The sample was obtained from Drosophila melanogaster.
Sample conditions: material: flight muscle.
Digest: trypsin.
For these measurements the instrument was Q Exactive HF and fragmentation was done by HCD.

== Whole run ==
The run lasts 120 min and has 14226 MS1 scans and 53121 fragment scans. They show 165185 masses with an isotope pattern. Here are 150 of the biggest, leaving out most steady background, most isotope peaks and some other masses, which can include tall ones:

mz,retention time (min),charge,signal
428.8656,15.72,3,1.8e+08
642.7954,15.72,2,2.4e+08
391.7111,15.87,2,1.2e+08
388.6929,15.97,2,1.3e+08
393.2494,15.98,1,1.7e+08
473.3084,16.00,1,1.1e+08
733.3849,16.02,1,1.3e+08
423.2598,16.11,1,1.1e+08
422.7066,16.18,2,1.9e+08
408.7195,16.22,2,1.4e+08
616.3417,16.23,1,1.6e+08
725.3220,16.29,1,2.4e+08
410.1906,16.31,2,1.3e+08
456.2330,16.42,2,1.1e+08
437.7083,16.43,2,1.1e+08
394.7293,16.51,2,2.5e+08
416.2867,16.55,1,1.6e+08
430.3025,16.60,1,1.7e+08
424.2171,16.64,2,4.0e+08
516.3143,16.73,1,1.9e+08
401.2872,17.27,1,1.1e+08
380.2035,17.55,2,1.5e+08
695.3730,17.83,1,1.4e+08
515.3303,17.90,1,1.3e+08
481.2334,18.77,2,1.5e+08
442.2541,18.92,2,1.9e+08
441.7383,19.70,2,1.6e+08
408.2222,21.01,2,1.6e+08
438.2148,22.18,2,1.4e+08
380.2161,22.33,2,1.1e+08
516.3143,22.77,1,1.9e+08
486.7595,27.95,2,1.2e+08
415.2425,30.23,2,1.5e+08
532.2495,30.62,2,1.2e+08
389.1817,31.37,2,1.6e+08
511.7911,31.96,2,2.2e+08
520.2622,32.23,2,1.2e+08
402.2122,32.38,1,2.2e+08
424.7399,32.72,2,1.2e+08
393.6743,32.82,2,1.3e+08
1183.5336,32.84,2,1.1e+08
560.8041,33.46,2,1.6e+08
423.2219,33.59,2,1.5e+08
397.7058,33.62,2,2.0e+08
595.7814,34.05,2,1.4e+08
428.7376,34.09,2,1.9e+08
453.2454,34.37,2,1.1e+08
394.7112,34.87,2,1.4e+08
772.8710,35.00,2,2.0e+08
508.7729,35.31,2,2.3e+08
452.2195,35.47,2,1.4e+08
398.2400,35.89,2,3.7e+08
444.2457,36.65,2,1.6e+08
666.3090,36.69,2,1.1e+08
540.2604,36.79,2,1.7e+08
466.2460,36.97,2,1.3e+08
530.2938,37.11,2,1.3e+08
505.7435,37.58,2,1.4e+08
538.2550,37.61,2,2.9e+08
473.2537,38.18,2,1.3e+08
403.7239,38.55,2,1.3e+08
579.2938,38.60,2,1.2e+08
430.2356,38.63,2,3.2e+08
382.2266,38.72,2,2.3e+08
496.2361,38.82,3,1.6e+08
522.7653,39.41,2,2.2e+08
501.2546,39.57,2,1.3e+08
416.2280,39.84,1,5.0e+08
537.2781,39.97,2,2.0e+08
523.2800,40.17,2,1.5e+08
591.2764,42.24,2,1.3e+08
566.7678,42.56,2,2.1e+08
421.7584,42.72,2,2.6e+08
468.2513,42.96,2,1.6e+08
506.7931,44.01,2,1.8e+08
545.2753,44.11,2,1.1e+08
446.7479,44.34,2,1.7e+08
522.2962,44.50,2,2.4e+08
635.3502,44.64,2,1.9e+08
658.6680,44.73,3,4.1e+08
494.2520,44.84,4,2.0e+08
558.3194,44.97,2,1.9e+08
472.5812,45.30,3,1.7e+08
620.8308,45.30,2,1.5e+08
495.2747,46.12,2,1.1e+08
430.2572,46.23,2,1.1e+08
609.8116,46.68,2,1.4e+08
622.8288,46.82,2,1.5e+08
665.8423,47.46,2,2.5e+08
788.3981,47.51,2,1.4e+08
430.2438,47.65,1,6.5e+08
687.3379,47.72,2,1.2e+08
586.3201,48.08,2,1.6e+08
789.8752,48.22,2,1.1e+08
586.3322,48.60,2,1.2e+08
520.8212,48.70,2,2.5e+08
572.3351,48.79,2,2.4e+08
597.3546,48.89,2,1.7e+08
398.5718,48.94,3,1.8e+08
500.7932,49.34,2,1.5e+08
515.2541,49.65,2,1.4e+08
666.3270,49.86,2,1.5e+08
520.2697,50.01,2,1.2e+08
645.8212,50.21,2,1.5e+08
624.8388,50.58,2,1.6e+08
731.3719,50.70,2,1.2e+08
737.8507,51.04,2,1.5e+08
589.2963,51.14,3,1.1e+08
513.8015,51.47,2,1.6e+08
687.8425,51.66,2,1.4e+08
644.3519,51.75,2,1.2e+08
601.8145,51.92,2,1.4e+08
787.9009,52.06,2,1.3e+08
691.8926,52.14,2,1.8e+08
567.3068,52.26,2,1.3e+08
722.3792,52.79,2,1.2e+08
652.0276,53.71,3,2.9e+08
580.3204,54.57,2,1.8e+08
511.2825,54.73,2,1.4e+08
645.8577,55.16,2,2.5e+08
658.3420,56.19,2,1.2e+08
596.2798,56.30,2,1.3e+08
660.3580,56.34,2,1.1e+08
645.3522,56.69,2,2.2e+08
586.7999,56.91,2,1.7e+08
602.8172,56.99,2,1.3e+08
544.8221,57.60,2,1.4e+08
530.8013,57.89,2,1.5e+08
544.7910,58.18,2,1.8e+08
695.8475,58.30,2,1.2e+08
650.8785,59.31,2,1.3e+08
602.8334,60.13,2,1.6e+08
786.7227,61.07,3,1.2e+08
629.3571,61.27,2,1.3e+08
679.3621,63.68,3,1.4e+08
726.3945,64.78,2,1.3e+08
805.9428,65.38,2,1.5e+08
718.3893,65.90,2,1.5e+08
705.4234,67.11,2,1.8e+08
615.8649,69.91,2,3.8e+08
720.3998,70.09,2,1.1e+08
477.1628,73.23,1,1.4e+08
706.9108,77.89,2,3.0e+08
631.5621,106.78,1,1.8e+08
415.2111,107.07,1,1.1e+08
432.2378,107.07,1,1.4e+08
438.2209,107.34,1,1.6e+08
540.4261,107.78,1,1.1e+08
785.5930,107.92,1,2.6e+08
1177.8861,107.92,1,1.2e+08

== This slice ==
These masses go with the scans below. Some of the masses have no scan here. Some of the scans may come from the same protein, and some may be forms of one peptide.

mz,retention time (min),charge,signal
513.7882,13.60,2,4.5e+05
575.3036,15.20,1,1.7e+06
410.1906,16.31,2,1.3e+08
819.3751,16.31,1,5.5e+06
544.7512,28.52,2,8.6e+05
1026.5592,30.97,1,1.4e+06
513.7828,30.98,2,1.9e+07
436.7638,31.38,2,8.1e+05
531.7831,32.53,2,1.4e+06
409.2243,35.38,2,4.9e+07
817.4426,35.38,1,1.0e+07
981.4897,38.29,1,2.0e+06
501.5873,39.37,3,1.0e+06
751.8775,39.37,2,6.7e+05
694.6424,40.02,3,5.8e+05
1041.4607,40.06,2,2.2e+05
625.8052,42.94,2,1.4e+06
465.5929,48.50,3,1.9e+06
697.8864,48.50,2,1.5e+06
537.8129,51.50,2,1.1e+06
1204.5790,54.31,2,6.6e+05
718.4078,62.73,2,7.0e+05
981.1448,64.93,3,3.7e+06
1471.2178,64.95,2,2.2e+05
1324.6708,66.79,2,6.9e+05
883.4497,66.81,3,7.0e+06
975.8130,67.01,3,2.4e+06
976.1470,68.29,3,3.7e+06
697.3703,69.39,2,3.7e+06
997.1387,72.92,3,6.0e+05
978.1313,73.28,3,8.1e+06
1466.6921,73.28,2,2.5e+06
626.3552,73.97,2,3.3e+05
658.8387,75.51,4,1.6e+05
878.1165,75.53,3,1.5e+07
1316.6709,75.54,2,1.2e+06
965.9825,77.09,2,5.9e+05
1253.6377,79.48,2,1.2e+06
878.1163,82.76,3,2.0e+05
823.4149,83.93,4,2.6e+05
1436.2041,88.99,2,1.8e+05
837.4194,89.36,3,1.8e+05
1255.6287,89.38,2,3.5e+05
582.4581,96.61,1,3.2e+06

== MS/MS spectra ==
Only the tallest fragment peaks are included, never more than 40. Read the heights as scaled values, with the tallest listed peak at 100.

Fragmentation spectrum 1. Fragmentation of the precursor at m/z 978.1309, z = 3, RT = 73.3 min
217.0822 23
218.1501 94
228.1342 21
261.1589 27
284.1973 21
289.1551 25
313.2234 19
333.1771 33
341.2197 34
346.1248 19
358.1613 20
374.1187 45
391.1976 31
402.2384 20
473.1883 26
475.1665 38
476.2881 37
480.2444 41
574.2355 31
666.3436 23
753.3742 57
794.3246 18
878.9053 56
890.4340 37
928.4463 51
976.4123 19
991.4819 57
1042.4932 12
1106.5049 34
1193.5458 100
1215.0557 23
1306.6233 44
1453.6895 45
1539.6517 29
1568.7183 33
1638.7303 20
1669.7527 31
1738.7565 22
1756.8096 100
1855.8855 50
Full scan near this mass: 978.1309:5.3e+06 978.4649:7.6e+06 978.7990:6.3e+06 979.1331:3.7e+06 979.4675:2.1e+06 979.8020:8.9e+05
Fragment matches: TD internal 217.0822, y2+ 218.1501, FL internal 261.1589, b3+ 284.1973, a4+ 313.2234, y3+ 333.1771, b4+ 341.2197, TDE internal 346.1248, EEV internal 358.1613, DEE internal 374.1187, DEEV internal 473.1883, TDEE internal 475.1665, y4+ 480.2444, y6+ 666.3436, y7+ 753.3742, y16++ 878.9053, y8+ 890.4340, y17++ 928.4463, y9+ 991.4819, y19++ 1042.4932, y10+ 1106.5049, y11+ 1193.5458, y22++ 1215.0557, y12+ 1306.6233, y13+ 1453.6895, y14+ 1568.7183, y15+ 1669.7527, y16+ 1756.8096, y17+ 1855.8855
Best hit: GILGYTDEEVVSTDFLSDTHSSVFDAK (secure)

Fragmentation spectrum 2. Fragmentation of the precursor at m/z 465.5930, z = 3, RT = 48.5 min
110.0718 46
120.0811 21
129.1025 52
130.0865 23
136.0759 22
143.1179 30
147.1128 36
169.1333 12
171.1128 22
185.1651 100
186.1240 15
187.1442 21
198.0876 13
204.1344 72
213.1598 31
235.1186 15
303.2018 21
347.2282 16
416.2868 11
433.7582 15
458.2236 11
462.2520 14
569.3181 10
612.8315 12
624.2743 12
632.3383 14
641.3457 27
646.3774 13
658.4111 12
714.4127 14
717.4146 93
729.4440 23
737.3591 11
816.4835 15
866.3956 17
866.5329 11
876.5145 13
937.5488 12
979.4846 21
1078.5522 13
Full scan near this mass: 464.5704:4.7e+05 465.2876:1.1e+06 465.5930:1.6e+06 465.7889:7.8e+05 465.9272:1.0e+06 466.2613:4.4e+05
Fragment matches: imm H 110.0718, y1-H2O+ 129.1025, y1-NH3+ 130.0865, a2+ 143.1179, y1+ 147.1128, b2+ 171.1128, y2-H2O+ 186.1240, y2+ 204.1344, y3+ 303.2018, y4+ 416.2868, y8++ 433.7582, b5+ 458.2236, y11++ 569.3181, y12++ 612.8315, y13-H2O++ 632.3383, y13++ 641.3457, y6+ 658.4111, y7+ 729.4440, b8+ 737.3591, y9+ 937.5488, b10+ 979.4846
Best hit: IGSAEAHAIELVGK (secure)
Likely also present: IVAALDSIK/2 at m/z 465.29, with b2+ 213.1598, y3+ 347.2282, y6+ 646.3774, y7+ 717.4146, y8+ 816.4835

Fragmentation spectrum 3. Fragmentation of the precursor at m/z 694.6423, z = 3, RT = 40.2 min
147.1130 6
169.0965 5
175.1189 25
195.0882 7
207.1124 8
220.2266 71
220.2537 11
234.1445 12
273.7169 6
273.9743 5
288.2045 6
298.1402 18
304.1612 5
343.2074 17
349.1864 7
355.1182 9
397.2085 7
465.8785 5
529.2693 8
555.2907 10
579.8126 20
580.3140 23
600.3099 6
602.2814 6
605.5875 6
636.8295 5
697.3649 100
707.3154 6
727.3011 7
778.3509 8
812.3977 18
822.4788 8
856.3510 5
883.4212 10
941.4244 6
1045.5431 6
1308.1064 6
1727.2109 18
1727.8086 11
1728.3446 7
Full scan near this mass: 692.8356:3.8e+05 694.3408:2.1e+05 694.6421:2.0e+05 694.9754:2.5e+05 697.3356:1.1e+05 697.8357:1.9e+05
Fragment matches: PA internal 169.0965, y1+ 175.1189, b2+ 195.0882, EPA internal 298.1402, y3+ 343.2074, y7++ 349.1864, b3+ 355.1182, y5+ 529.2693, y6+ 600.3099, y7+ 697.3649, b6+ 727.3011, y8+ 812.3977, b7+ 856.3510, y9+ 883.4212, y16+ 1727.8086
Best hit: GHC(+57.02)PFQETNQADPAGEPAR (secure)

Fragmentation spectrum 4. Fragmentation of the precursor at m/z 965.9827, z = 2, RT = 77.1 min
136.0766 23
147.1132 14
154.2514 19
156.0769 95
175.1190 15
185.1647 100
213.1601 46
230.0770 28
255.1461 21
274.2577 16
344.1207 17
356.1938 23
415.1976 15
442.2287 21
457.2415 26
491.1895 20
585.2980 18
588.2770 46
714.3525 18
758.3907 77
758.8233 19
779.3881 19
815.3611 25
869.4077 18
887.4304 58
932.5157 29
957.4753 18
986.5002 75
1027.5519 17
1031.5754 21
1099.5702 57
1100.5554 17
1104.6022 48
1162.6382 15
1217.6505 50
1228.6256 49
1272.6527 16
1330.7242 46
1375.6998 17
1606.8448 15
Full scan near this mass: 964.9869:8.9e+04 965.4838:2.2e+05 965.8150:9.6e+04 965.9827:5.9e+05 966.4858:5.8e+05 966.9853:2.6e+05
Fragment matches: y1+ 156.0769, a2+ 185.1647, b2+ 213.1601, ND internal 230.0770, y2+ 255.1461, NDN internal 344.1207, y3+ 356.1938, b4+ 442.2287, y4+ 457.2415, NDNF internal 491.1895, y5+ 588.2770, y7+ 758.3907, b7-NH3+ 815.3611, y8+ 887.4304, p-NH3++ 957.4753, y9+ 986.5002, y11+ 1228.6256, y12+ 1375.6998
Best hit: VINDNFEIVEGLMTTVH (secure)

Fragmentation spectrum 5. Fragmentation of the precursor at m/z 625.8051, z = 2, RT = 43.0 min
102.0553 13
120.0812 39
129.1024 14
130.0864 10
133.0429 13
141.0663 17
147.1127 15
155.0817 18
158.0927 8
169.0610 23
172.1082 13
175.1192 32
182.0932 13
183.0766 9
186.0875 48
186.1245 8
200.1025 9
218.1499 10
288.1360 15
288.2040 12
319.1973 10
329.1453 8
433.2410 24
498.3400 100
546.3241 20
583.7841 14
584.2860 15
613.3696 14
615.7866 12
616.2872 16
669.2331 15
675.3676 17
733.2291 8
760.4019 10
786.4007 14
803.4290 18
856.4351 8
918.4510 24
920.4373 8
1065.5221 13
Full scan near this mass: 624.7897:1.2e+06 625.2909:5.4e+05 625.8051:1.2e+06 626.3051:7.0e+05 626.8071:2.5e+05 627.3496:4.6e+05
Fragment matches: imm E 102.0553, imm F 120.0812, y1-H2O+ 129.1024, y1-NH3+ 130.0864, y1+ 147.1127, a2+ 158.0927, b2-NH3+ 169.0610, b2+ 186.0875, y2+ 218.1499, y3+ 319.1973, y4+ 433.2410, y5+ 546.3241, y6+ 675.3676, y7-NH3+ 786.4007, y7+ 803.4290, y8+ 918.4510, y9+ 1065.5221
Best hit: ANFDQEINTAK (secure)

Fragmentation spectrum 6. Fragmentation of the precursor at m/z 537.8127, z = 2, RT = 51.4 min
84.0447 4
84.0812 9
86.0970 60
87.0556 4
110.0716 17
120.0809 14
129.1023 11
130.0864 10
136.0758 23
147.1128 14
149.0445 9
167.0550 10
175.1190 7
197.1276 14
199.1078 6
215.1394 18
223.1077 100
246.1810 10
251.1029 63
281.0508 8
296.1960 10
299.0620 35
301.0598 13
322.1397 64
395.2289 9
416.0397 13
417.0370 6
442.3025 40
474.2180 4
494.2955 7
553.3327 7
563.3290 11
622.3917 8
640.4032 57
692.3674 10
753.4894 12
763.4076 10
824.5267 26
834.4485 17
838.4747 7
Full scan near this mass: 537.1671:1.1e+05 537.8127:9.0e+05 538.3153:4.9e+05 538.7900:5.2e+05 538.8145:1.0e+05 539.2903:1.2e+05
Fragment matches: imm K-NH3 84.0812, imm L/I 86.0970, y1-H2O+ 129.1023, y1-NH3+ 130.0864, imm Y 136.0758, y1+ 147.1128, PV internal 197.1276, PT internal 199.1078, a2+ 223.1077, y2+ 246.1810, b2+ 251.1029, PVV internal 296.1960, b3+ 322.1397, PTPV internal 395.2289, y4+ 442.3025, y9++ 494.2955, y6-H2O+ 622.3917, y6+ 640.4032, y7+ 753.4894, y8+ 824.5267
Best hit: SYALPTPVVK (secure)

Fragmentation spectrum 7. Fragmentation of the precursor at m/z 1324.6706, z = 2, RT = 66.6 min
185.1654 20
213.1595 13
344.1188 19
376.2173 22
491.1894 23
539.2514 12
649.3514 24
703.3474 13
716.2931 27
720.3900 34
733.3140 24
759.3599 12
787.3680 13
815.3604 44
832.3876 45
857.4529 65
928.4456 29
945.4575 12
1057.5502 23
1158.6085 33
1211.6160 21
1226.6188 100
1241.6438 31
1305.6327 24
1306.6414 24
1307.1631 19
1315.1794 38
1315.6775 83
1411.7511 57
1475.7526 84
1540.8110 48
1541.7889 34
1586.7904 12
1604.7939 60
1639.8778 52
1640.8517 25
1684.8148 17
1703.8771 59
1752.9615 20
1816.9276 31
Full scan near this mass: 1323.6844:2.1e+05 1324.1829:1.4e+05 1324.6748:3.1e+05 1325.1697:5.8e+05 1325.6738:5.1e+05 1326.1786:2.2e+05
Against scan 4, this peptide measures about 717.38 Da heavier. Shared peaks include scan 4's b2+. Moved by the same mass: that scan's y5+ to 1305.6327 (y12+ here), y7+ to 1475.7526 (y14+ here), y8+ to 1604.7939 (y15+ here), y9+ to 1703.8771 (y16+ here).
Fragment matches: a2+ 185.1654, b2+ 213.1595, NDN internal 344.1188, y3+ 376.2173, NDNF internal 491.1894, b5-NH3+ 539.2514, y6+ 649.3514, b6+ 703.3474, y7+ 720.3900, b7-NH3+ 815.3604, b7+ 832.3876, y8+ 857.4529, b8-NH3+ 928.4456, b8+ 945.4575, y10+ 1057.5502, y11+ 1158.6085, y12-CH4SO+ 1241.6438, y12+ 1305.6327, y12+ isotope 1306.6414, p-H2O++ 1315.6775, y14-CH4SO+ 1411.7511, y14+ 1475.7526, y15-H2O+ 1586.7904, y15+ 1604.7939, y16+ 1703.8771, y17+ 1816.9276
Best hit: VINDNFEIVEGLM(+15.99)TTVHATTATQK (secure)

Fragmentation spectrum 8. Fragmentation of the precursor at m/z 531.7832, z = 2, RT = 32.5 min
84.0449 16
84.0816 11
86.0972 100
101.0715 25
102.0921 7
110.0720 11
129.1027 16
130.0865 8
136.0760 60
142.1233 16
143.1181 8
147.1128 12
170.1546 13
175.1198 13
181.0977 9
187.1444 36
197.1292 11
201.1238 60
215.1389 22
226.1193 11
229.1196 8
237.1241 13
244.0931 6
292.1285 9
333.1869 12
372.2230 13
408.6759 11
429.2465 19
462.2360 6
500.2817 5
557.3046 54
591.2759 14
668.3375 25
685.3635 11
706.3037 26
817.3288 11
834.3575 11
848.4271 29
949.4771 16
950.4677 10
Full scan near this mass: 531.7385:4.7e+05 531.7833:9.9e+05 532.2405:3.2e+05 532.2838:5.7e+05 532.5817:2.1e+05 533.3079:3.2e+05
Fragment matches: imm Q-NH3 84.0449, imm K-NH3 84.0816, imm L/I 86.0972, imm Q 101.0715, y1-H2O+ 129.1027, y1-NH3+ 130.0865, imm Y 136.0760, y1+ 147.1128, a2+ 187.1444, b2-H2O+ 197.1292, b2+ 215.1389, PQ internal 226.1193, YQ internal 292.1285, y3+ 372.2230, y4+ 429.2465, y5+ 500.2817, y6+ 557.3046, y7-NH3+ 668.3375, y7+ 685.3635, y8+ 848.4271, y9+ 949.4771
Best hit: ITYQGAGPQK (secure)

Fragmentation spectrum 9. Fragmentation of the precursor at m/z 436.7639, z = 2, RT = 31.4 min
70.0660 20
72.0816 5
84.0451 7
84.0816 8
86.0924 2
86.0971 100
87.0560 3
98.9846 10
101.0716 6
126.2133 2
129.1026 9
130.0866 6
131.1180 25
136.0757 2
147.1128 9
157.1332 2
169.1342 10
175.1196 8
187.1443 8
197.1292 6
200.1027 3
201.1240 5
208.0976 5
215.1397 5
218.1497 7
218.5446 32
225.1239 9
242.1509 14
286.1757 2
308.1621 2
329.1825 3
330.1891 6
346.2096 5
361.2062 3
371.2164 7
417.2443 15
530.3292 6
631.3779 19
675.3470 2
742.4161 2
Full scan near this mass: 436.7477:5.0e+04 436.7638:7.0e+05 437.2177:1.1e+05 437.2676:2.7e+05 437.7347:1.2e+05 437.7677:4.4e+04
Fragment matches: imm Q-NH3 84.0451, imm K-NH3 84.0816, imm L/I 86.0971, imm Q 101.0716, y1-H2O+ 129.1026, y1-NH3+ 130.0866, y1+ 147.1128, TL-CO internal 187.1443, TL-H2O internal 197.1292, AQ internal 200.1027, y2-NH3+ 201.1240, TL internal 215.1397, y2+ 218.1497, b2-NH3+ 225.1239, b2+ 242.1509, TLA internal 286.1757, y3-NH3+ 329.1825, y3+ 346.2096, y7-H2O++ 371.2164, y4+ 417.2443, y5+ 530.3292, y6+ 631.3779, y7-NH3+ 742.4161
Best hit: LQTLAQAK (secure)

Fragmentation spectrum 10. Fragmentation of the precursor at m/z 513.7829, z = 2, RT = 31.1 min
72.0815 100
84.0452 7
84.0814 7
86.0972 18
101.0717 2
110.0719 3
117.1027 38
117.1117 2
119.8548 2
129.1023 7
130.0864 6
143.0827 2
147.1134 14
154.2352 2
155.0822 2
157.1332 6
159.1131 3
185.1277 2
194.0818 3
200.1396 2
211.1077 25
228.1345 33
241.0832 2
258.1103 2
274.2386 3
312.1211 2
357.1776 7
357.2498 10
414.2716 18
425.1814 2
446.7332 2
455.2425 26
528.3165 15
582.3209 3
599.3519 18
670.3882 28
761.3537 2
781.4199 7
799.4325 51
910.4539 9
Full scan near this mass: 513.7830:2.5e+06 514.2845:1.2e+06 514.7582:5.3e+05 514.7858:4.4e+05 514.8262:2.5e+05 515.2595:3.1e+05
Fragment matches: imm V 72.0815, imm E-H2O 84.0452, imm K-NH3 84.0814, imm L/I 86.0972, imm Q 101.0717, y1-H2O+ 129.1023, y1-NH3+ 130.0864, AA internal 143.0827, y1+ 147.1134, GP internal 155.0822, a2+ 200.1396, b2-NH3+ 211.1077, b2+ 228.1345, QE internal 258.1103, b3+ 357.1776, y3+ 357.2498, y4+ 414.2716, y9-H2O++ 455.2425, y5+ 528.3165, y6-NH3+ 582.3209, y6+ 599.3519, y7+ 670.3882, y8-H2O+ 781.4199, y8+ 799.4325
Best hit: VQEAANGPLK (secure)

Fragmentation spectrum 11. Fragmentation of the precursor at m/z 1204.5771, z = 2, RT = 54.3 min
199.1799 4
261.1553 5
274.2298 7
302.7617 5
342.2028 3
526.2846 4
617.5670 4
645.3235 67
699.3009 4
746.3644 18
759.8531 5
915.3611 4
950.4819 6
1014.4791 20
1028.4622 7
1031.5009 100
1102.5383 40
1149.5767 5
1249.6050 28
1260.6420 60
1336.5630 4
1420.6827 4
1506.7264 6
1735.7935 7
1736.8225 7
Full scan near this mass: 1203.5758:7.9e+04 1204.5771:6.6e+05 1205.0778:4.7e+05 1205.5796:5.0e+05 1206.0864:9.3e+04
Fragment matches: a2+ 199.1799, y2+ 261.1553, b3+ 342.2028, b5-H2O+ 526.2846, y6+ 645.3235, y7+ 746.3644, y10-NH3+ 1014.4791, b11-H2O+ 1028.4622, y10+ 1031.5009, y11+ 1102.5383, y12+ 1249.6050, y15+ 1506.7264, y18+ 1735.7935
Best hit: IIDTTEGGDSGIFAPSTTPSAENK (probable)

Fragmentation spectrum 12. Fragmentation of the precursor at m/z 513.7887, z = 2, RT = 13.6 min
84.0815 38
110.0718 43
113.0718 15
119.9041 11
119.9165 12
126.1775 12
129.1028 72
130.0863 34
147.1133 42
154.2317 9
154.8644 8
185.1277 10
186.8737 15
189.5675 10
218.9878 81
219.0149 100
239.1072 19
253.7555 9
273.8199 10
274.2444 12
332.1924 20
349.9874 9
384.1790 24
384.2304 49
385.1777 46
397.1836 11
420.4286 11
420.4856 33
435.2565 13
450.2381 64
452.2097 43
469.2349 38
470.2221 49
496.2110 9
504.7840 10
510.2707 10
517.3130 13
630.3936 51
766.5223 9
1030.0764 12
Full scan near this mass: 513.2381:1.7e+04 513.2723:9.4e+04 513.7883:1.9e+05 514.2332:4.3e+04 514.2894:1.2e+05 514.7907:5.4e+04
Fragment matches: imm K-NH3 84.0815, imm H 110.0718, y1-H2O+ 129.1028, y1-NH3+ 130.0863, y1+ 147.1133, y4+ 332.1924, y7++ 384.2304, b4+ 397.1836, p-H2O++ 504.7840, b5+ 510.2707, y5+ 517.3130, y6+ 630.3936
Best hit: ASTHLK(+57.02)GGAK (favoured)

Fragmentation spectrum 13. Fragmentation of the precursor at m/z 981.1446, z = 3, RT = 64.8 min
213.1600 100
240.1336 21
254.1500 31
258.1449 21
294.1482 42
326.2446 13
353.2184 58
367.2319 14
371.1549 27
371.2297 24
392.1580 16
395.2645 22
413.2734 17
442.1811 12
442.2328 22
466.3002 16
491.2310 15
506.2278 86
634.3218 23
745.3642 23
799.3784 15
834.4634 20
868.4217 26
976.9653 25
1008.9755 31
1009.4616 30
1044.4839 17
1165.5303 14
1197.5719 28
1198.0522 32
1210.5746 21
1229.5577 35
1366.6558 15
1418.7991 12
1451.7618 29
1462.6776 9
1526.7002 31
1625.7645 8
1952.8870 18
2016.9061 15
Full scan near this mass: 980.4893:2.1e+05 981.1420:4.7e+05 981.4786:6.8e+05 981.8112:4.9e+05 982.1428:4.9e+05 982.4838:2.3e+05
Fragment matches: b2+ 213.1600, y2+ 294.1482, b3+ 326.2446, PSAD internal 371.1549, b4-H2O+ 395.2645, b4+ 413.2734, y4-CH4SO+ 442.2328, b5-H2O+ 466.3002, PM(+15.99)FV internal 491.2310, y4+ 506.2278, y5+ 634.3218, y7+ 868.4217, y17-CH4SO++ 976.9653, y17++ 1008.9755, y18++ 1044.4839, y10+ 1210.5746, y22++ 1229.5577, y12+ 1366.6558, y13+ 1526.7002, y14+ 1625.7645, y17+ 2016.9061
Best hit: VIISAPSADAPM(+15.99)FVC(+57.02)GVNLDAYKPDM(+15.99)K (secure)

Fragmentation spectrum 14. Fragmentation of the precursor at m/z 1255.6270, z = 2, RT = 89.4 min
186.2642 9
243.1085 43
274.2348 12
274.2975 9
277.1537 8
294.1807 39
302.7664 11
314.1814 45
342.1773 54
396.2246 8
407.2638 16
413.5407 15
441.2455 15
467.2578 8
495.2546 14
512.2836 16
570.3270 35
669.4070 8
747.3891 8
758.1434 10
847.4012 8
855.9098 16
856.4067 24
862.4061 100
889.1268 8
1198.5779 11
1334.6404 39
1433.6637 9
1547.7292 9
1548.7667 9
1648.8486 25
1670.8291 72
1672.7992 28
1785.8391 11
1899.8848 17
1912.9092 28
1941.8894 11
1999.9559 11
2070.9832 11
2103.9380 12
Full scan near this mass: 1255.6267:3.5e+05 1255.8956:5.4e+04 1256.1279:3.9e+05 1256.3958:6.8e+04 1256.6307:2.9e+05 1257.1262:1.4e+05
Fragment matches: b3+ 243.1085, y2-NH3+ 277.1537, y2+ 294.1807, a4+ 314.1814, b4+ 342.1773, y3+ 407.2638, b5+ 441.2455, b6-NH3+ 495.2546, b6+ 512.2836, y4+ 570.3270, y5+ 669.4070, b9+ 862.4061, b13+ 1334.6404, b15+ 1547.7292, y13+ 1648.8486, y14+ 1785.8391, y15+ 1899.8848
Best hit: GANVVAVNDPFIDVNYMVYLFK, carrying a sodium ion in place of a proton (+21.982 Da) at an undetermined site (probable)

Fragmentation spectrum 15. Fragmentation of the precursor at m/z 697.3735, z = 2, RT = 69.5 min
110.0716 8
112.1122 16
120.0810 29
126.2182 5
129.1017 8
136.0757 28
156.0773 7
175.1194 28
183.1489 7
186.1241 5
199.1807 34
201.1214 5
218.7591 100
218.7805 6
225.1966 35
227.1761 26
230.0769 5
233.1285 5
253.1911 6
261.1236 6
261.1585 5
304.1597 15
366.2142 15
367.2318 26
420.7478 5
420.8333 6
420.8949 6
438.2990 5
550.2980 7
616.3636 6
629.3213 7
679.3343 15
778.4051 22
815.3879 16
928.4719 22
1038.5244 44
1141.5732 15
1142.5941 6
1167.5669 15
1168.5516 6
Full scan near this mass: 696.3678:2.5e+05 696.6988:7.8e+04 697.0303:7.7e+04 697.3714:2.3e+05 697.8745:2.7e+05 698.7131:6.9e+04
Fragment matches: imm F 120.0810, imm Y 136.0757, y1+ 175.1194, a2+ 199.1807, b2+ 227.1761, y4+ 550.2980, y5+ 679.3343, y6+ 778.4051, y8+ 1038.5244, y9+ 1167.5669
Best hit: ILEPYVEIFDR (secure)

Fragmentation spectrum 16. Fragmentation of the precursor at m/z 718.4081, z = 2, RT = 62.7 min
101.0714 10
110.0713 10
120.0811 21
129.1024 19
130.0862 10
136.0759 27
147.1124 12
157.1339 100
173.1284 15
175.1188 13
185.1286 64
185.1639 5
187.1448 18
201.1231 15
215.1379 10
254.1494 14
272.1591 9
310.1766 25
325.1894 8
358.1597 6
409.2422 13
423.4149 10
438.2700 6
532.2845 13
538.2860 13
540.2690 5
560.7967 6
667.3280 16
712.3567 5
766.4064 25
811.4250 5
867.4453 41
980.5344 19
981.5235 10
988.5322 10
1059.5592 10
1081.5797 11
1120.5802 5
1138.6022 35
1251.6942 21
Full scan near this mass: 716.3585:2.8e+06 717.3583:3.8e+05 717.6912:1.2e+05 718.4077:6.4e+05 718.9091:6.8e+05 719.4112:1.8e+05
Fragment matches: y1-H2O+ 129.1024, y1-NH3+ 130.0862, imm Y 136.0759, y1+ 147.1124, a2+ 157.1339, TV-CO internal 173.1284, b2+ 185.1286, TL-CO internal 187.1448, TV internal 201.1231, TL internal 215.1379, LGT-H2O internal 254.1494, LGT internal 272.1591, y2+ 310.1766, VEE internal 358.1597, y3+ 409.2422, b5-H2O+ 438.2700, y9-H2O++ 532.2845, y4+ 538.2860, y10-H2O++ 560.7967, y5+ 667.3280, y6+ 766.4064, y7+ 867.4453, y8+ 980.5344, y9+ 1081.5797, y10-H2O+ 1120.5802, y10+ 1138.6022, y11+ 1251.6942
Best hit: AILGTLTVEEVYK (secure)

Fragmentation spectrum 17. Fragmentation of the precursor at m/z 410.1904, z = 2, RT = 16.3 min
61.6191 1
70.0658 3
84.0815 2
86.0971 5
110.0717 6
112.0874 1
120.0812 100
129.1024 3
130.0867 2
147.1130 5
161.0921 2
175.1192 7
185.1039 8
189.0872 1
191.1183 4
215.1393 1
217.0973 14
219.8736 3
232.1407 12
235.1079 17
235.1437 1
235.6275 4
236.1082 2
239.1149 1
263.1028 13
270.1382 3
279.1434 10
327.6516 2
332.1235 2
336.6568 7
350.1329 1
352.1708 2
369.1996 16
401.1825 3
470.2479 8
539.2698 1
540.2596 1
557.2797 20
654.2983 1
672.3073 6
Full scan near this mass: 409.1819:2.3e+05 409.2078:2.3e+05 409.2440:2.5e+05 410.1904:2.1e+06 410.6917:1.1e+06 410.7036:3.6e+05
Fragment matches: imm H 110.0717, imm R-NH3 112.0874, imm F 120.0812, ST-CO internal 161.0921, y1+ 175.1192, ST internal 189.0872, y2+ 232.1407, a2+ 235.1079, y4++ 235.6275, TH internal 239.1149, b2+ 263.1028, y5-H2O++ 270.1382, y5++ 279.1434, y6-H2O++ 327.6516, b3-H2O+ 332.1235, y6++ 336.6568, b3+ 350.1329, y3-NH3+ 352.1708, y3+ 369.1996, p-H2O++ 401.1825, y4+ 470.2479, y5-H2O+ 539.2698, y5+ 557.2797, y6-H2O+ 654.2983, y6+ 672.3073
Best hit: FDSTHGR (secure)

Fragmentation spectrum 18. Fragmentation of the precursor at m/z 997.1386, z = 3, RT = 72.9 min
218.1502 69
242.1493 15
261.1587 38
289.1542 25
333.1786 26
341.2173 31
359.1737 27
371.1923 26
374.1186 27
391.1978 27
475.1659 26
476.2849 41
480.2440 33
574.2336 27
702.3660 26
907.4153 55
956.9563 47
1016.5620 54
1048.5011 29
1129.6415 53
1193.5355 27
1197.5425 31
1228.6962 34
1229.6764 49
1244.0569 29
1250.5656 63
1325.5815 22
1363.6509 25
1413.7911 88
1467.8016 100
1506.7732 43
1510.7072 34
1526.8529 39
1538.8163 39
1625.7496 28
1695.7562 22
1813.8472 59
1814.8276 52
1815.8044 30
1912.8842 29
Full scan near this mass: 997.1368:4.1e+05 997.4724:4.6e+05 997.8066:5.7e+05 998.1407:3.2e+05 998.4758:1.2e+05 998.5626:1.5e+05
Fragment matches: y2+ 218.1502, y3+ 333.1786, b4+ 341.2173, DEE internal 374.1186, TDEE internal 475.1659, y4+ 480.2440, y16++ 907.4153, y17++ 956.9563, y9+ 1048.5011, y11+ 1250.5656, y12+ 1363.6509, y13+ 1510.7072, y14+ 1625.7496, y16+ 1813.8472, y17+ 1912.8842
Best hit: GILGYTDEEVVSTDFLSDTH(+57.02)SSVFDAK (outside chance)

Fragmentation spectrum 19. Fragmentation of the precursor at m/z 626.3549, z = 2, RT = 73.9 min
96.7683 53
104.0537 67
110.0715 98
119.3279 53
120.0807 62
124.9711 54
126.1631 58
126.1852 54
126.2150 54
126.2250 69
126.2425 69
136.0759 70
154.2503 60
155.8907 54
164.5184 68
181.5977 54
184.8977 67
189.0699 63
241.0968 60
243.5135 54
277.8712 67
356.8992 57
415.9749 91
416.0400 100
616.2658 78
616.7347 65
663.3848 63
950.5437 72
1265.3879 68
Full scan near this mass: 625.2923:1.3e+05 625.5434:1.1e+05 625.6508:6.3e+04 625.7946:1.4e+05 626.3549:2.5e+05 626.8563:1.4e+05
Fragment matches: imm M 104.0537, imm F 120.0807, b2+ 189.0699, y8+ 950.5437
Best hit: MGIEILSFTIK (uncertain)

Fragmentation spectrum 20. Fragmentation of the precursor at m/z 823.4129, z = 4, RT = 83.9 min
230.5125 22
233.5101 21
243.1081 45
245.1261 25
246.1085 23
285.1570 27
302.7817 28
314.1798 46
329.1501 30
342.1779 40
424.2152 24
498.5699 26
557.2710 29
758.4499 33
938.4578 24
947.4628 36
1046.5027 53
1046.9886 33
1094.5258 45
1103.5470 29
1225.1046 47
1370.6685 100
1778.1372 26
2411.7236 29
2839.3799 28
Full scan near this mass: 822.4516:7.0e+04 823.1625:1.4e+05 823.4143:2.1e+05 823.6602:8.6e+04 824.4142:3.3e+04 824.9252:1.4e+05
Fragment matches: b3+ 243.1081, PF internal 245.1261, ANV internal 285.1570, a4+ 314.1798, b4+ 342.1779, b5-NH3+ 424.2152, y5+ 557.2710, y8+ 947.4628, y17++ 1046.5027, y9+ 1094.5258, y20++ 1225.1046, y11+ 1370.6685
Best hit: GANVVAVNDPFIDVNYMVYLFKFDSTHGR isolated at M+2 (probable)

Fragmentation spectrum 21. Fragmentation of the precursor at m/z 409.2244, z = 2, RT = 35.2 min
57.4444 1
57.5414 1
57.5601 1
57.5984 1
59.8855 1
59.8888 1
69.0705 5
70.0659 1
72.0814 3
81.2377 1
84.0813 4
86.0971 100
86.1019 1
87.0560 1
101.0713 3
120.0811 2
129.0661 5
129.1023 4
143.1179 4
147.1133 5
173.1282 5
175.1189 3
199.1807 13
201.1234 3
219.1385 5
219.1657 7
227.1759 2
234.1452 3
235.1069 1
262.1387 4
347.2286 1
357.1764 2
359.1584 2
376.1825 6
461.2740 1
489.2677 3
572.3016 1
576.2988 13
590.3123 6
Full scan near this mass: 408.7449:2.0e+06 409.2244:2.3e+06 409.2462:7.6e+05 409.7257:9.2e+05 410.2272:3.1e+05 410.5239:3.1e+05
Fragment matches: imm K-NH3 84.0813, imm L/I 86.0971, imm N 87.0560, a2+ 101.0713, b2+ 129.0661, y1-H2O+ 129.1023, y1+ 147.1133, IS-CO internal 173.1282, IS internal 201.1234, y2+ 262.1387, y3-NH3+ 359.1584, y3+ 376.1825, y4+ 489.2677, y5+ 576.2988
Best hit: AGISLNDK (secure)

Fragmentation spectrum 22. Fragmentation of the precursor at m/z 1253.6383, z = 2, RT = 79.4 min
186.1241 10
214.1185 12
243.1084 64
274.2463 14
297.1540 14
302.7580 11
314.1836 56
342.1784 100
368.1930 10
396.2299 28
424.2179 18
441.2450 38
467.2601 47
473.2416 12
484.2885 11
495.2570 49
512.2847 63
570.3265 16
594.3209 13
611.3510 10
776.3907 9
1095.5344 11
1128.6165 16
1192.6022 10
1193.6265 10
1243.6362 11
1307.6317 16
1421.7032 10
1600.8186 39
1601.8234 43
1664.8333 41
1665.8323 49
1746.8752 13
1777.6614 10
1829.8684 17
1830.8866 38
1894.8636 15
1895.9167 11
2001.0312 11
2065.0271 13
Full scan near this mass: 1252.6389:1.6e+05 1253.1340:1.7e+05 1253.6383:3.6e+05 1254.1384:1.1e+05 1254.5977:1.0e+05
Fragment matches: NV-CO internal 186.1241, NV internal 214.1185, b3+ 243.1084, a4+ 314.1836, b4+ 342.1784, b5-NH3+ 424.2179, b5+ 441.2450, DPFI internal 473.2416, a6+ 484.2885, b6-NH3+ 495.2570, b6+ 512.2847, y4+ 570.3265, b7-NH3+ 594.3209, b7+ 611.3510, y9+ 1192.6022, p-H2O++ 1243.6362, y10+ 1307.6317, y13+ 1664.8333, y13+ isotope 1665.8323
Best hit: GANVVAVNDPFIDVNYM(+15.99)VYLFK isolated at M+2 (favoured); or GANVVAVN(+0.98)DPFIDVNYM(+15.99)VYLFK isolated at M+1 (outside chance)
The 1 Da shift has two readings: isotope or deamidation.

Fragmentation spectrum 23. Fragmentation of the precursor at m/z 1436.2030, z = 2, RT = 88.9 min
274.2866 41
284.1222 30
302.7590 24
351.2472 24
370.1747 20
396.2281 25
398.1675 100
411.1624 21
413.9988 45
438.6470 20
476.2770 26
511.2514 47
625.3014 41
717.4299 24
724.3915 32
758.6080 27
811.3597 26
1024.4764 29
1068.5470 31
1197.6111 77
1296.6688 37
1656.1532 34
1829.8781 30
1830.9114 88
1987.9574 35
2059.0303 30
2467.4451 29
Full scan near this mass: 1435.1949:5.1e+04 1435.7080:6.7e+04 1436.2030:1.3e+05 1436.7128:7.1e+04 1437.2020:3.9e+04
Fragment matches: b3+ 284.1222, a4+ 370.1747, b4+ 398.1675, y4+ 476.2770, b5+ 511.2514, b6+ 625.3014, y6+ 724.3915, b7+ 811.3597, y10+ 1068.5470, y11+ 1197.6111, y12+ 1296.6688, y19+ 1987.9574, y20+ 2059.0303
Best hit: DPANINWASAGAEYIVESTGVFTTIDK isolated at M+2 (probable)

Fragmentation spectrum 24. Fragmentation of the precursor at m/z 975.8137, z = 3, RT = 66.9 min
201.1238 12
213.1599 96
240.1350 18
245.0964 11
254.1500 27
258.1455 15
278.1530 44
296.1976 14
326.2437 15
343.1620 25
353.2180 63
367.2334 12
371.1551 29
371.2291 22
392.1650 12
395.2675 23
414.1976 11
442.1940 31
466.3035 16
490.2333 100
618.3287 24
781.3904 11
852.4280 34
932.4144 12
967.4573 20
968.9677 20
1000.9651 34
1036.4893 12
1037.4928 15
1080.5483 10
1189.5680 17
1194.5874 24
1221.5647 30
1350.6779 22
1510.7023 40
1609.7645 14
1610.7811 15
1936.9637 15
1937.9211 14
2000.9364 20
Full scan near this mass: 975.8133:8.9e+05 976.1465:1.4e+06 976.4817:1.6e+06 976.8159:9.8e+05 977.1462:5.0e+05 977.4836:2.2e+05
Relative to scan 13, this peptide measures about 15.99 Da lighter. Shared peaks include that scan's b2+ and b3+. Moved by the same mass: that scan's y2+ to 278.1530, y4+ to 490.2333, y5+ to 618.3287, y7+ to 852.4280, y10+ to 1194.5874.
Fragment matches: IS internal 201.1238, b2+ 213.1599, PM(+15.99) internal 245.0964, y2+ 278.1530, b3+ 326.2437, NLD internal 343.1620, PSAD internal 371.1551, PM(+15.99)F internal 392.1650, b4-H2O+ 395.2675, NLDA internal 414.1976, PSADA internal 442.1940, b5-H2O+ 466.3035, y4+ 490.2333, y5+ 618.3287, y6+ 781.3904, y7+ 852.4280, y8+ 967.4573, y17-CH4SO++ 968.9677, y17++ 1000.9651, y18++ 1036.4893, y9+ 1080.5483, y22-CH4SO++ 1189.5680, y10+ 1194.5874, y22++ 1221.5647, y12+ 1350.6779, y13+ 1510.7023, y14+ 1609.7645, y14+ isotope 1610.7811, y17+ 2000.9364
Best hit: VIISAPSADAPM(+15.99)FVC(+57.02)GVNLDAYKPDMK (secure)

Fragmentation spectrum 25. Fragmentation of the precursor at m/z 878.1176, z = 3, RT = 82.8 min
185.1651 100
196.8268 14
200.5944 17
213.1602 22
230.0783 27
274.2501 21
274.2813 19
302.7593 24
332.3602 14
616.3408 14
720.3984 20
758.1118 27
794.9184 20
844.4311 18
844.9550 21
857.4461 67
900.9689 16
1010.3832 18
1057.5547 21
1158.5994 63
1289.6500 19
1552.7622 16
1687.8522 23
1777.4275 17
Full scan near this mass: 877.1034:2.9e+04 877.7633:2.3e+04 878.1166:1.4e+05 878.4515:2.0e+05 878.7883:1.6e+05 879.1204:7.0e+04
Compared with scan 7, the neutral mass is about 16.00 Da lighter. The peaks in common include that scan's b2+, y7+, y8+, y10+ and y11+. Moved by the same mass: scan 7's y12+ to 1289.6500, y16+ to 1687.8522.
Fragment matches: a2+ 185.1651, b2+ 213.1602, ND internal 230.0783, y7+ 720.3984, y15++ 794.9184, y16++ 844.4311, y8+ 857.4461, y17++ 900.9689, y10+ 1057.5547, y11+ 1158.5994, y12+ 1289.6500, y16+ 1687.8522
Best hit: VINDNFEIVEGLMTTVHATTATQK (probable)

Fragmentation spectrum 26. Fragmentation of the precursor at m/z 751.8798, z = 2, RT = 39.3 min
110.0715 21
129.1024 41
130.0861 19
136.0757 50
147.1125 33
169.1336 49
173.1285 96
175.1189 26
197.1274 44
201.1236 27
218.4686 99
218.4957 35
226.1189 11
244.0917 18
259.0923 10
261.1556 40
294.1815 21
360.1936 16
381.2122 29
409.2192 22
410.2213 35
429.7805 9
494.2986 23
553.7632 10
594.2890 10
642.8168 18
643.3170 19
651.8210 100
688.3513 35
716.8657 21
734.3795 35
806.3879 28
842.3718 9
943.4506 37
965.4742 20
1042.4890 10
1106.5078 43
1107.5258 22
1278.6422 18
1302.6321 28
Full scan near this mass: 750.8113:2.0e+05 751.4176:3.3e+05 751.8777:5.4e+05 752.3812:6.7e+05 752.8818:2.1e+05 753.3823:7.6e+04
Fragment matches: imm H 110.0715, y1-H2O+ 129.1024, y1-NH3+ 130.0861, imm Y 136.0757, y1+ 147.1125, VP-CO internal 169.1336, a2+ 173.1285, VP internal 197.1274, b2+ 201.1236, y2+ 261.1556, PVY internal 360.1936, y9++ 553.7632, y10-H2O++ 594.2890, y11-H2O++ 642.8168, y11-H2O++ isotope 643.3170, y11++ 651.8210, y7+ 806.3879, y8+ 943.4506, b9+ 1042.4890, y9+ 1106.5078, y11+ 1302.6321
Best hit: TVPVYHTDESINK (secure)

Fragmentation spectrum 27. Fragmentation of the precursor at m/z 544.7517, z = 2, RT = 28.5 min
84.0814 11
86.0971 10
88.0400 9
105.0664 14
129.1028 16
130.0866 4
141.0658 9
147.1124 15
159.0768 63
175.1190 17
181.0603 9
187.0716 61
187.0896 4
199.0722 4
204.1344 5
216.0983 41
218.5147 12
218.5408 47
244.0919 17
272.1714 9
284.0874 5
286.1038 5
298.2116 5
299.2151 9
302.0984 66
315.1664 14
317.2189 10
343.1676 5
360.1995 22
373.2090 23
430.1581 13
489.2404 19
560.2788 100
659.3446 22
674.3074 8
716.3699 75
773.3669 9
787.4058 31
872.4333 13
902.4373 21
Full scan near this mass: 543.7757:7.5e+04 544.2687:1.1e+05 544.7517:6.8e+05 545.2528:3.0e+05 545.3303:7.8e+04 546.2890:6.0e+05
Fragment matches: a1+ 88.0400, a2+ 159.0768, y1+ 175.1190, b2+ 187.0716, DAG internal 244.0919, b3-H2O+ 284.0874, b3+ 302.0984, y3+ 360.1995, b5+ 430.1581, y4+ 489.2404, y5+ 560.2788, y6+ 659.3446, y7+ 716.3699, y8+ 787.4058, y9+ 902.4373
Best hit: DADAGVAEANR (secure)

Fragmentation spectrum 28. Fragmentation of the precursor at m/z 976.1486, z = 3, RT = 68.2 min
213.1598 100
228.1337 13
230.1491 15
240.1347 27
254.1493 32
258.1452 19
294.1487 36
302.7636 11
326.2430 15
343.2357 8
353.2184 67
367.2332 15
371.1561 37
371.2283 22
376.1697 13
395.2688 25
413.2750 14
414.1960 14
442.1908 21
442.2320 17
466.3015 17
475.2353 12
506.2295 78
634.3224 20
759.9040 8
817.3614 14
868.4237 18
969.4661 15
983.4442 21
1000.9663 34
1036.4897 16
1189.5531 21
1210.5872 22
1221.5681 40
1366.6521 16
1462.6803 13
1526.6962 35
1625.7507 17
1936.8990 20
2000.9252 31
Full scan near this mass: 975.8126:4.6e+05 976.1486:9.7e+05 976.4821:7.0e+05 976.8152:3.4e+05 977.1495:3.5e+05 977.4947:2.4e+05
Fragment matches: b2+ 213.1598, NL internal 228.1337, y2-CH4SO+ 230.1491, y2+ 294.1487, b3+ 326.2430, PSAD internal 371.1561, PMF internal 376.1697, b4-H2O+ 395.2688, b4+ 413.2750, NLDA internal 414.1960, PSADA internal 442.1908, y4-CH4SO+ 442.2320, b5-H2O+ 466.3015, PMFV internal 475.2353, y4+ 506.2295, y5+ 634.3224, y7+ 868.4237, y8+ 983.4442, y17++ 1000.9663, y18++ 1036.4897, y22-CH4SO++ 1189.5531, y10+ 1210.5872, y22++ 1221.5681, y12+ 1366.6521, y13+ 1526.6962, y14+ 1625.7507, y17+ 2000.9252
Best hit: VIISAPSADAPMFVC(+57.02)GVNLDAYKPDM(+15.99)K isolated at M+1 (secure)

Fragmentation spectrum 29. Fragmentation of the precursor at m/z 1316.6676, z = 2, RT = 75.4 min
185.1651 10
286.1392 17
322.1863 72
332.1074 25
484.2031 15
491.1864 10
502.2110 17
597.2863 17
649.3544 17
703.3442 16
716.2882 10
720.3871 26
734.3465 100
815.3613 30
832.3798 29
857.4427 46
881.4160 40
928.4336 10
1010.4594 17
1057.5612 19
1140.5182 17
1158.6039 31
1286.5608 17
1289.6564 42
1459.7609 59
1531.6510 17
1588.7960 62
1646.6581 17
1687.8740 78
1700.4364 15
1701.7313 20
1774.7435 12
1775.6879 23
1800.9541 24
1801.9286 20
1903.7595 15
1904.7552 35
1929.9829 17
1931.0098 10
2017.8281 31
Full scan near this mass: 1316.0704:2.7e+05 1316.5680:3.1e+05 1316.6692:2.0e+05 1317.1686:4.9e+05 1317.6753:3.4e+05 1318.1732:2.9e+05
The same neutral mass as scan 25, in a different charge state, but 7 min earlier. Recurring here: that scan's y7+, y8+, y10+, y11+, y12+ and y16+.
Fragment matches: a2+ 185.1651, VEG internal 286.1392, NDNF internal 491.1864, y6+ 649.3544, b6+ 703.3442, y7+ 720.3871, b7-NH3+ 815.3613, b7+ 832.3798, y8+ 857.4427, b8-NH3+ 928.4336, y10+ 1057.5612, y11+ 1158.6039, y12+ 1289.6564, y14+ 1459.7609, y15+ 1588.7960, y16+ 1687.8740, y17+ 1800.9541, y18+ 1929.9829
Best hit: VINDNFEIVEGLMTTVHATTATQK (probable)
Likely also present: SEDLGLLEEDDEFEEFPAEDFR/2 at m/z 1316.07, with y2+ 322.1863, b3+ 332.1074, b5+ 502.2110, y6+ 734.3465, y7+ 881.4160, y8+ 1010.4594, y10+ 1286.5608

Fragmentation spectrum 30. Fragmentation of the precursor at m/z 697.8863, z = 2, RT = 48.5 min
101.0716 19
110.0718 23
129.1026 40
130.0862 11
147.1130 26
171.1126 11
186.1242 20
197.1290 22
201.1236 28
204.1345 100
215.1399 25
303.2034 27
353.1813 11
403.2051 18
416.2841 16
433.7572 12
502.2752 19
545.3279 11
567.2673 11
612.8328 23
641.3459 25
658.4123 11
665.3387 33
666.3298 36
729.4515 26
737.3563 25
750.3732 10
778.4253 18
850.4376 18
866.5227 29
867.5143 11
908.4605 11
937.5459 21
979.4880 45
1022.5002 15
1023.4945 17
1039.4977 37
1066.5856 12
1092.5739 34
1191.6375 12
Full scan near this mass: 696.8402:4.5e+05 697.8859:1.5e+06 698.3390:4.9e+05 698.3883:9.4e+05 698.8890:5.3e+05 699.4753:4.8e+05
Same neutral mass as scan 2, in a different charge state and at about the same time. Shared peaks include scan 2's y3+, y4+, y6+, y7+, y8++, y9+, y12++ and y13++.
Fragment matches: imm H 110.0718, y1-H2O+ 129.1026, y1-NH3+ 130.0862, y1+ 147.1130, b2+ 171.1126, y2-H2O+ 186.1242, y2+ 204.1345, y3+ 303.2034, y4+ 416.2841, y8++ 433.7572, y5+ 545.3279, y12++ 612.8328, y13++ 641.3459, y6+ 658.4123, b7+ 666.3298, y7+ 729.4515, b8+ 737.3563, b9+ 850.4376, y8+ 866.5227, y9+ 937.5459, b10+ 979.4880, y10+ 1066.5856, b11+ 1092.5739, b12+ 1191.6375
Best hit: IGSAEAHAIELVGK (secure)

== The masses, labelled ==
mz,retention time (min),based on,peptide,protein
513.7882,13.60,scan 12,ASTHLK(+57.02)GGAK (uncertain),"Gapdh2 (or a close relative), if the peptide is right"
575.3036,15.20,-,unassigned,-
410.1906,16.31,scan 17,FDSTHGR,Gapdh2 (or a close relative)
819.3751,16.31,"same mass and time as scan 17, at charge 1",FDSTHGR,Gapdh2 (or a close relative)
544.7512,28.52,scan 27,DADAGVAEANR,Flo2
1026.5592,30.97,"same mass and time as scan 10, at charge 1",VQEAANGPLK,Gapdh2
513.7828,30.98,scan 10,VQEAANGPLK,Gapdh2
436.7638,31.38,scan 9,LQTLAQAK,Flo2
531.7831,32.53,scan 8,ITYQGAGPQK,ref(2)P
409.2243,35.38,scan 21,AGISLNDK,Gapdh2 (or a close relative)
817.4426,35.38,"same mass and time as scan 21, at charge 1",AGISLNDK,Gapdh2 (or a close relative)
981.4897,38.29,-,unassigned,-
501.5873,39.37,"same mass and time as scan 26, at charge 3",TVPVYHTDESINK,ref(2)P
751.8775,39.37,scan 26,TVPVYHTDESINK,ref(2)P
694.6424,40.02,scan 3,GHC(+57.02)PFQETNQADPAGEPAR,ref(2)P
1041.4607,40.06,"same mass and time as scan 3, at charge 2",GHC(+57.02)PFQETNQADPAGEPAR,ref(2)P
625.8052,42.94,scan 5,ANFDQEINTAK,Flo2
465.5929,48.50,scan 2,IGSAEAHAIELVGK,Flo2
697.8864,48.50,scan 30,IGSAEAHAIELVGK,Flo2
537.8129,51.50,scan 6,SYALPTPVVK,Cpr31A
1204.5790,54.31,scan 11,IIDTTEGGDSGIFAPSTTPSAENK,ref(2)P
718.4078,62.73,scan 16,AILGTLTVEEVYK,Flo2
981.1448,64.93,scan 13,VIISAPSADAPM(+15.99)FVC(+57.02)GVNLDAYKPDM(+15.99)K,Gapdh2
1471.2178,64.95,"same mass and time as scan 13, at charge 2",VIISAPSADAPM(+15.99)FVC(+57.02)GVNLDAYKPDM(+15.99)K,Gapdh2
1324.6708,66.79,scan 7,VINDNFEIVEGLM(+15.99)TTVHATTATQK,Gapdh2 (or a close relative)
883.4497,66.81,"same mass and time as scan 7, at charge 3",VINDNFEIVEGLM(+15.99)TTVHATTATQK,Gapdh2 (or a close relative)
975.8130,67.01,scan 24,VIISAPSADAPM(+15.99)FVC(+57.02)GVNLDAYKPDMK,Gapdh2
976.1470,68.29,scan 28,VIISAPSADAPMFVC(+57.02)GVNLDAYKPDM(+15.99)K isolated at M+1,Gapdh2
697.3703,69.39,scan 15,ILEPYVEIFDR,Cyp4d1 (or a close relative)
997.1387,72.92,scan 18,GILGYTDEEVVSTDFLSDTH(+57.02)SSVFDAK (only a guess),"Gapdh2, if the peptide is right"
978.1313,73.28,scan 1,GILGYTDEEVVSTDFLSDTHSSVFDAK,Gapdh2
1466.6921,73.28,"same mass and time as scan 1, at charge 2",GILGYTDEEVVSTDFLSDTHSSVFDAK,Gapdh2
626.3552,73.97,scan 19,MGIEILSFTIK (uncertain),"Flo2, if the peptide is right"
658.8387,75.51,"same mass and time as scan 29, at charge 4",VINDNFEIVEGLMTTVHATTATQK,Gapdh2 (or a close relative)
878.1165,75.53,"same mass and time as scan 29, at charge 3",VINDNFEIVEGLMTTVHATTATQK,Gapdh2 (or a close relative)
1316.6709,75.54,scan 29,VINDNFEIVEGLMTTVHATTATQK,Gapdh2 (or a close relative)
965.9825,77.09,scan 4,VINDNFEIVEGLMTTVH,Gapdh2 (or a close relative)
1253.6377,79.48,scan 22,GANVVAVNDPFIDVNYM(+15.99)VYLFK isolated at M+2 (uncertain),Gapdh2
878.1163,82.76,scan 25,VINDNFEIVEGLMTTVHATTATQK,Gapdh2 (or a close relative)
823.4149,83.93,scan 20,GANVVAVNDPFIDVNYMVYLFKFDSTHGR isolated at M+2,Gapdh2
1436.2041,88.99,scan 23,DPANINWASAGAEYIVESTGVFTTIDK isolated at M+2,Gapdh2
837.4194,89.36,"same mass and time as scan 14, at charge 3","GANVVAVNDPFIDVNYMVYLFK, carrying a sodium ion in place of a proton (+21.982 Da) at an undetermined site",Gapdh2
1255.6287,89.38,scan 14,"GANVVAVNDPFIDVNYMVYLFK, carrying a sodium ion in place of a proton (+21.982 Da) at an undetermined site",Gapdh2
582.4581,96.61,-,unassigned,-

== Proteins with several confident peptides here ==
- Scans 1, 4, 7, 10, 13, 14, 17, 20, 21, 22, 23, 24, 25, 28 and 29: 10 peptides of Glyceraldehyde-3-phosphate dehydrogenase 2 (Gapdh2, P07487). These scans cover residues 24-52, 78-104, 116-142, 160-183 and 259-303 of its 332 residues. 4 of the peptides could also come from a close relative. Scans 12 and 18 may belong here too.
- Scans 2, 5, 9, 16, 27 and 30: 5 peptides of Flotillin-2 (Flo2, O61492). These scans cover residues 126-138, 191-201, 237-247, 310-317 and 335-348 of its 438 residues. Scan 19 may belong here too.
- Scans 3, 8, 11 and 26: 4 peptides of Protein ref(2)P (ref(2)P, P14199). These scans cover residues 8-17, 196-214, 347-370 and 545-557 of its 599 residues.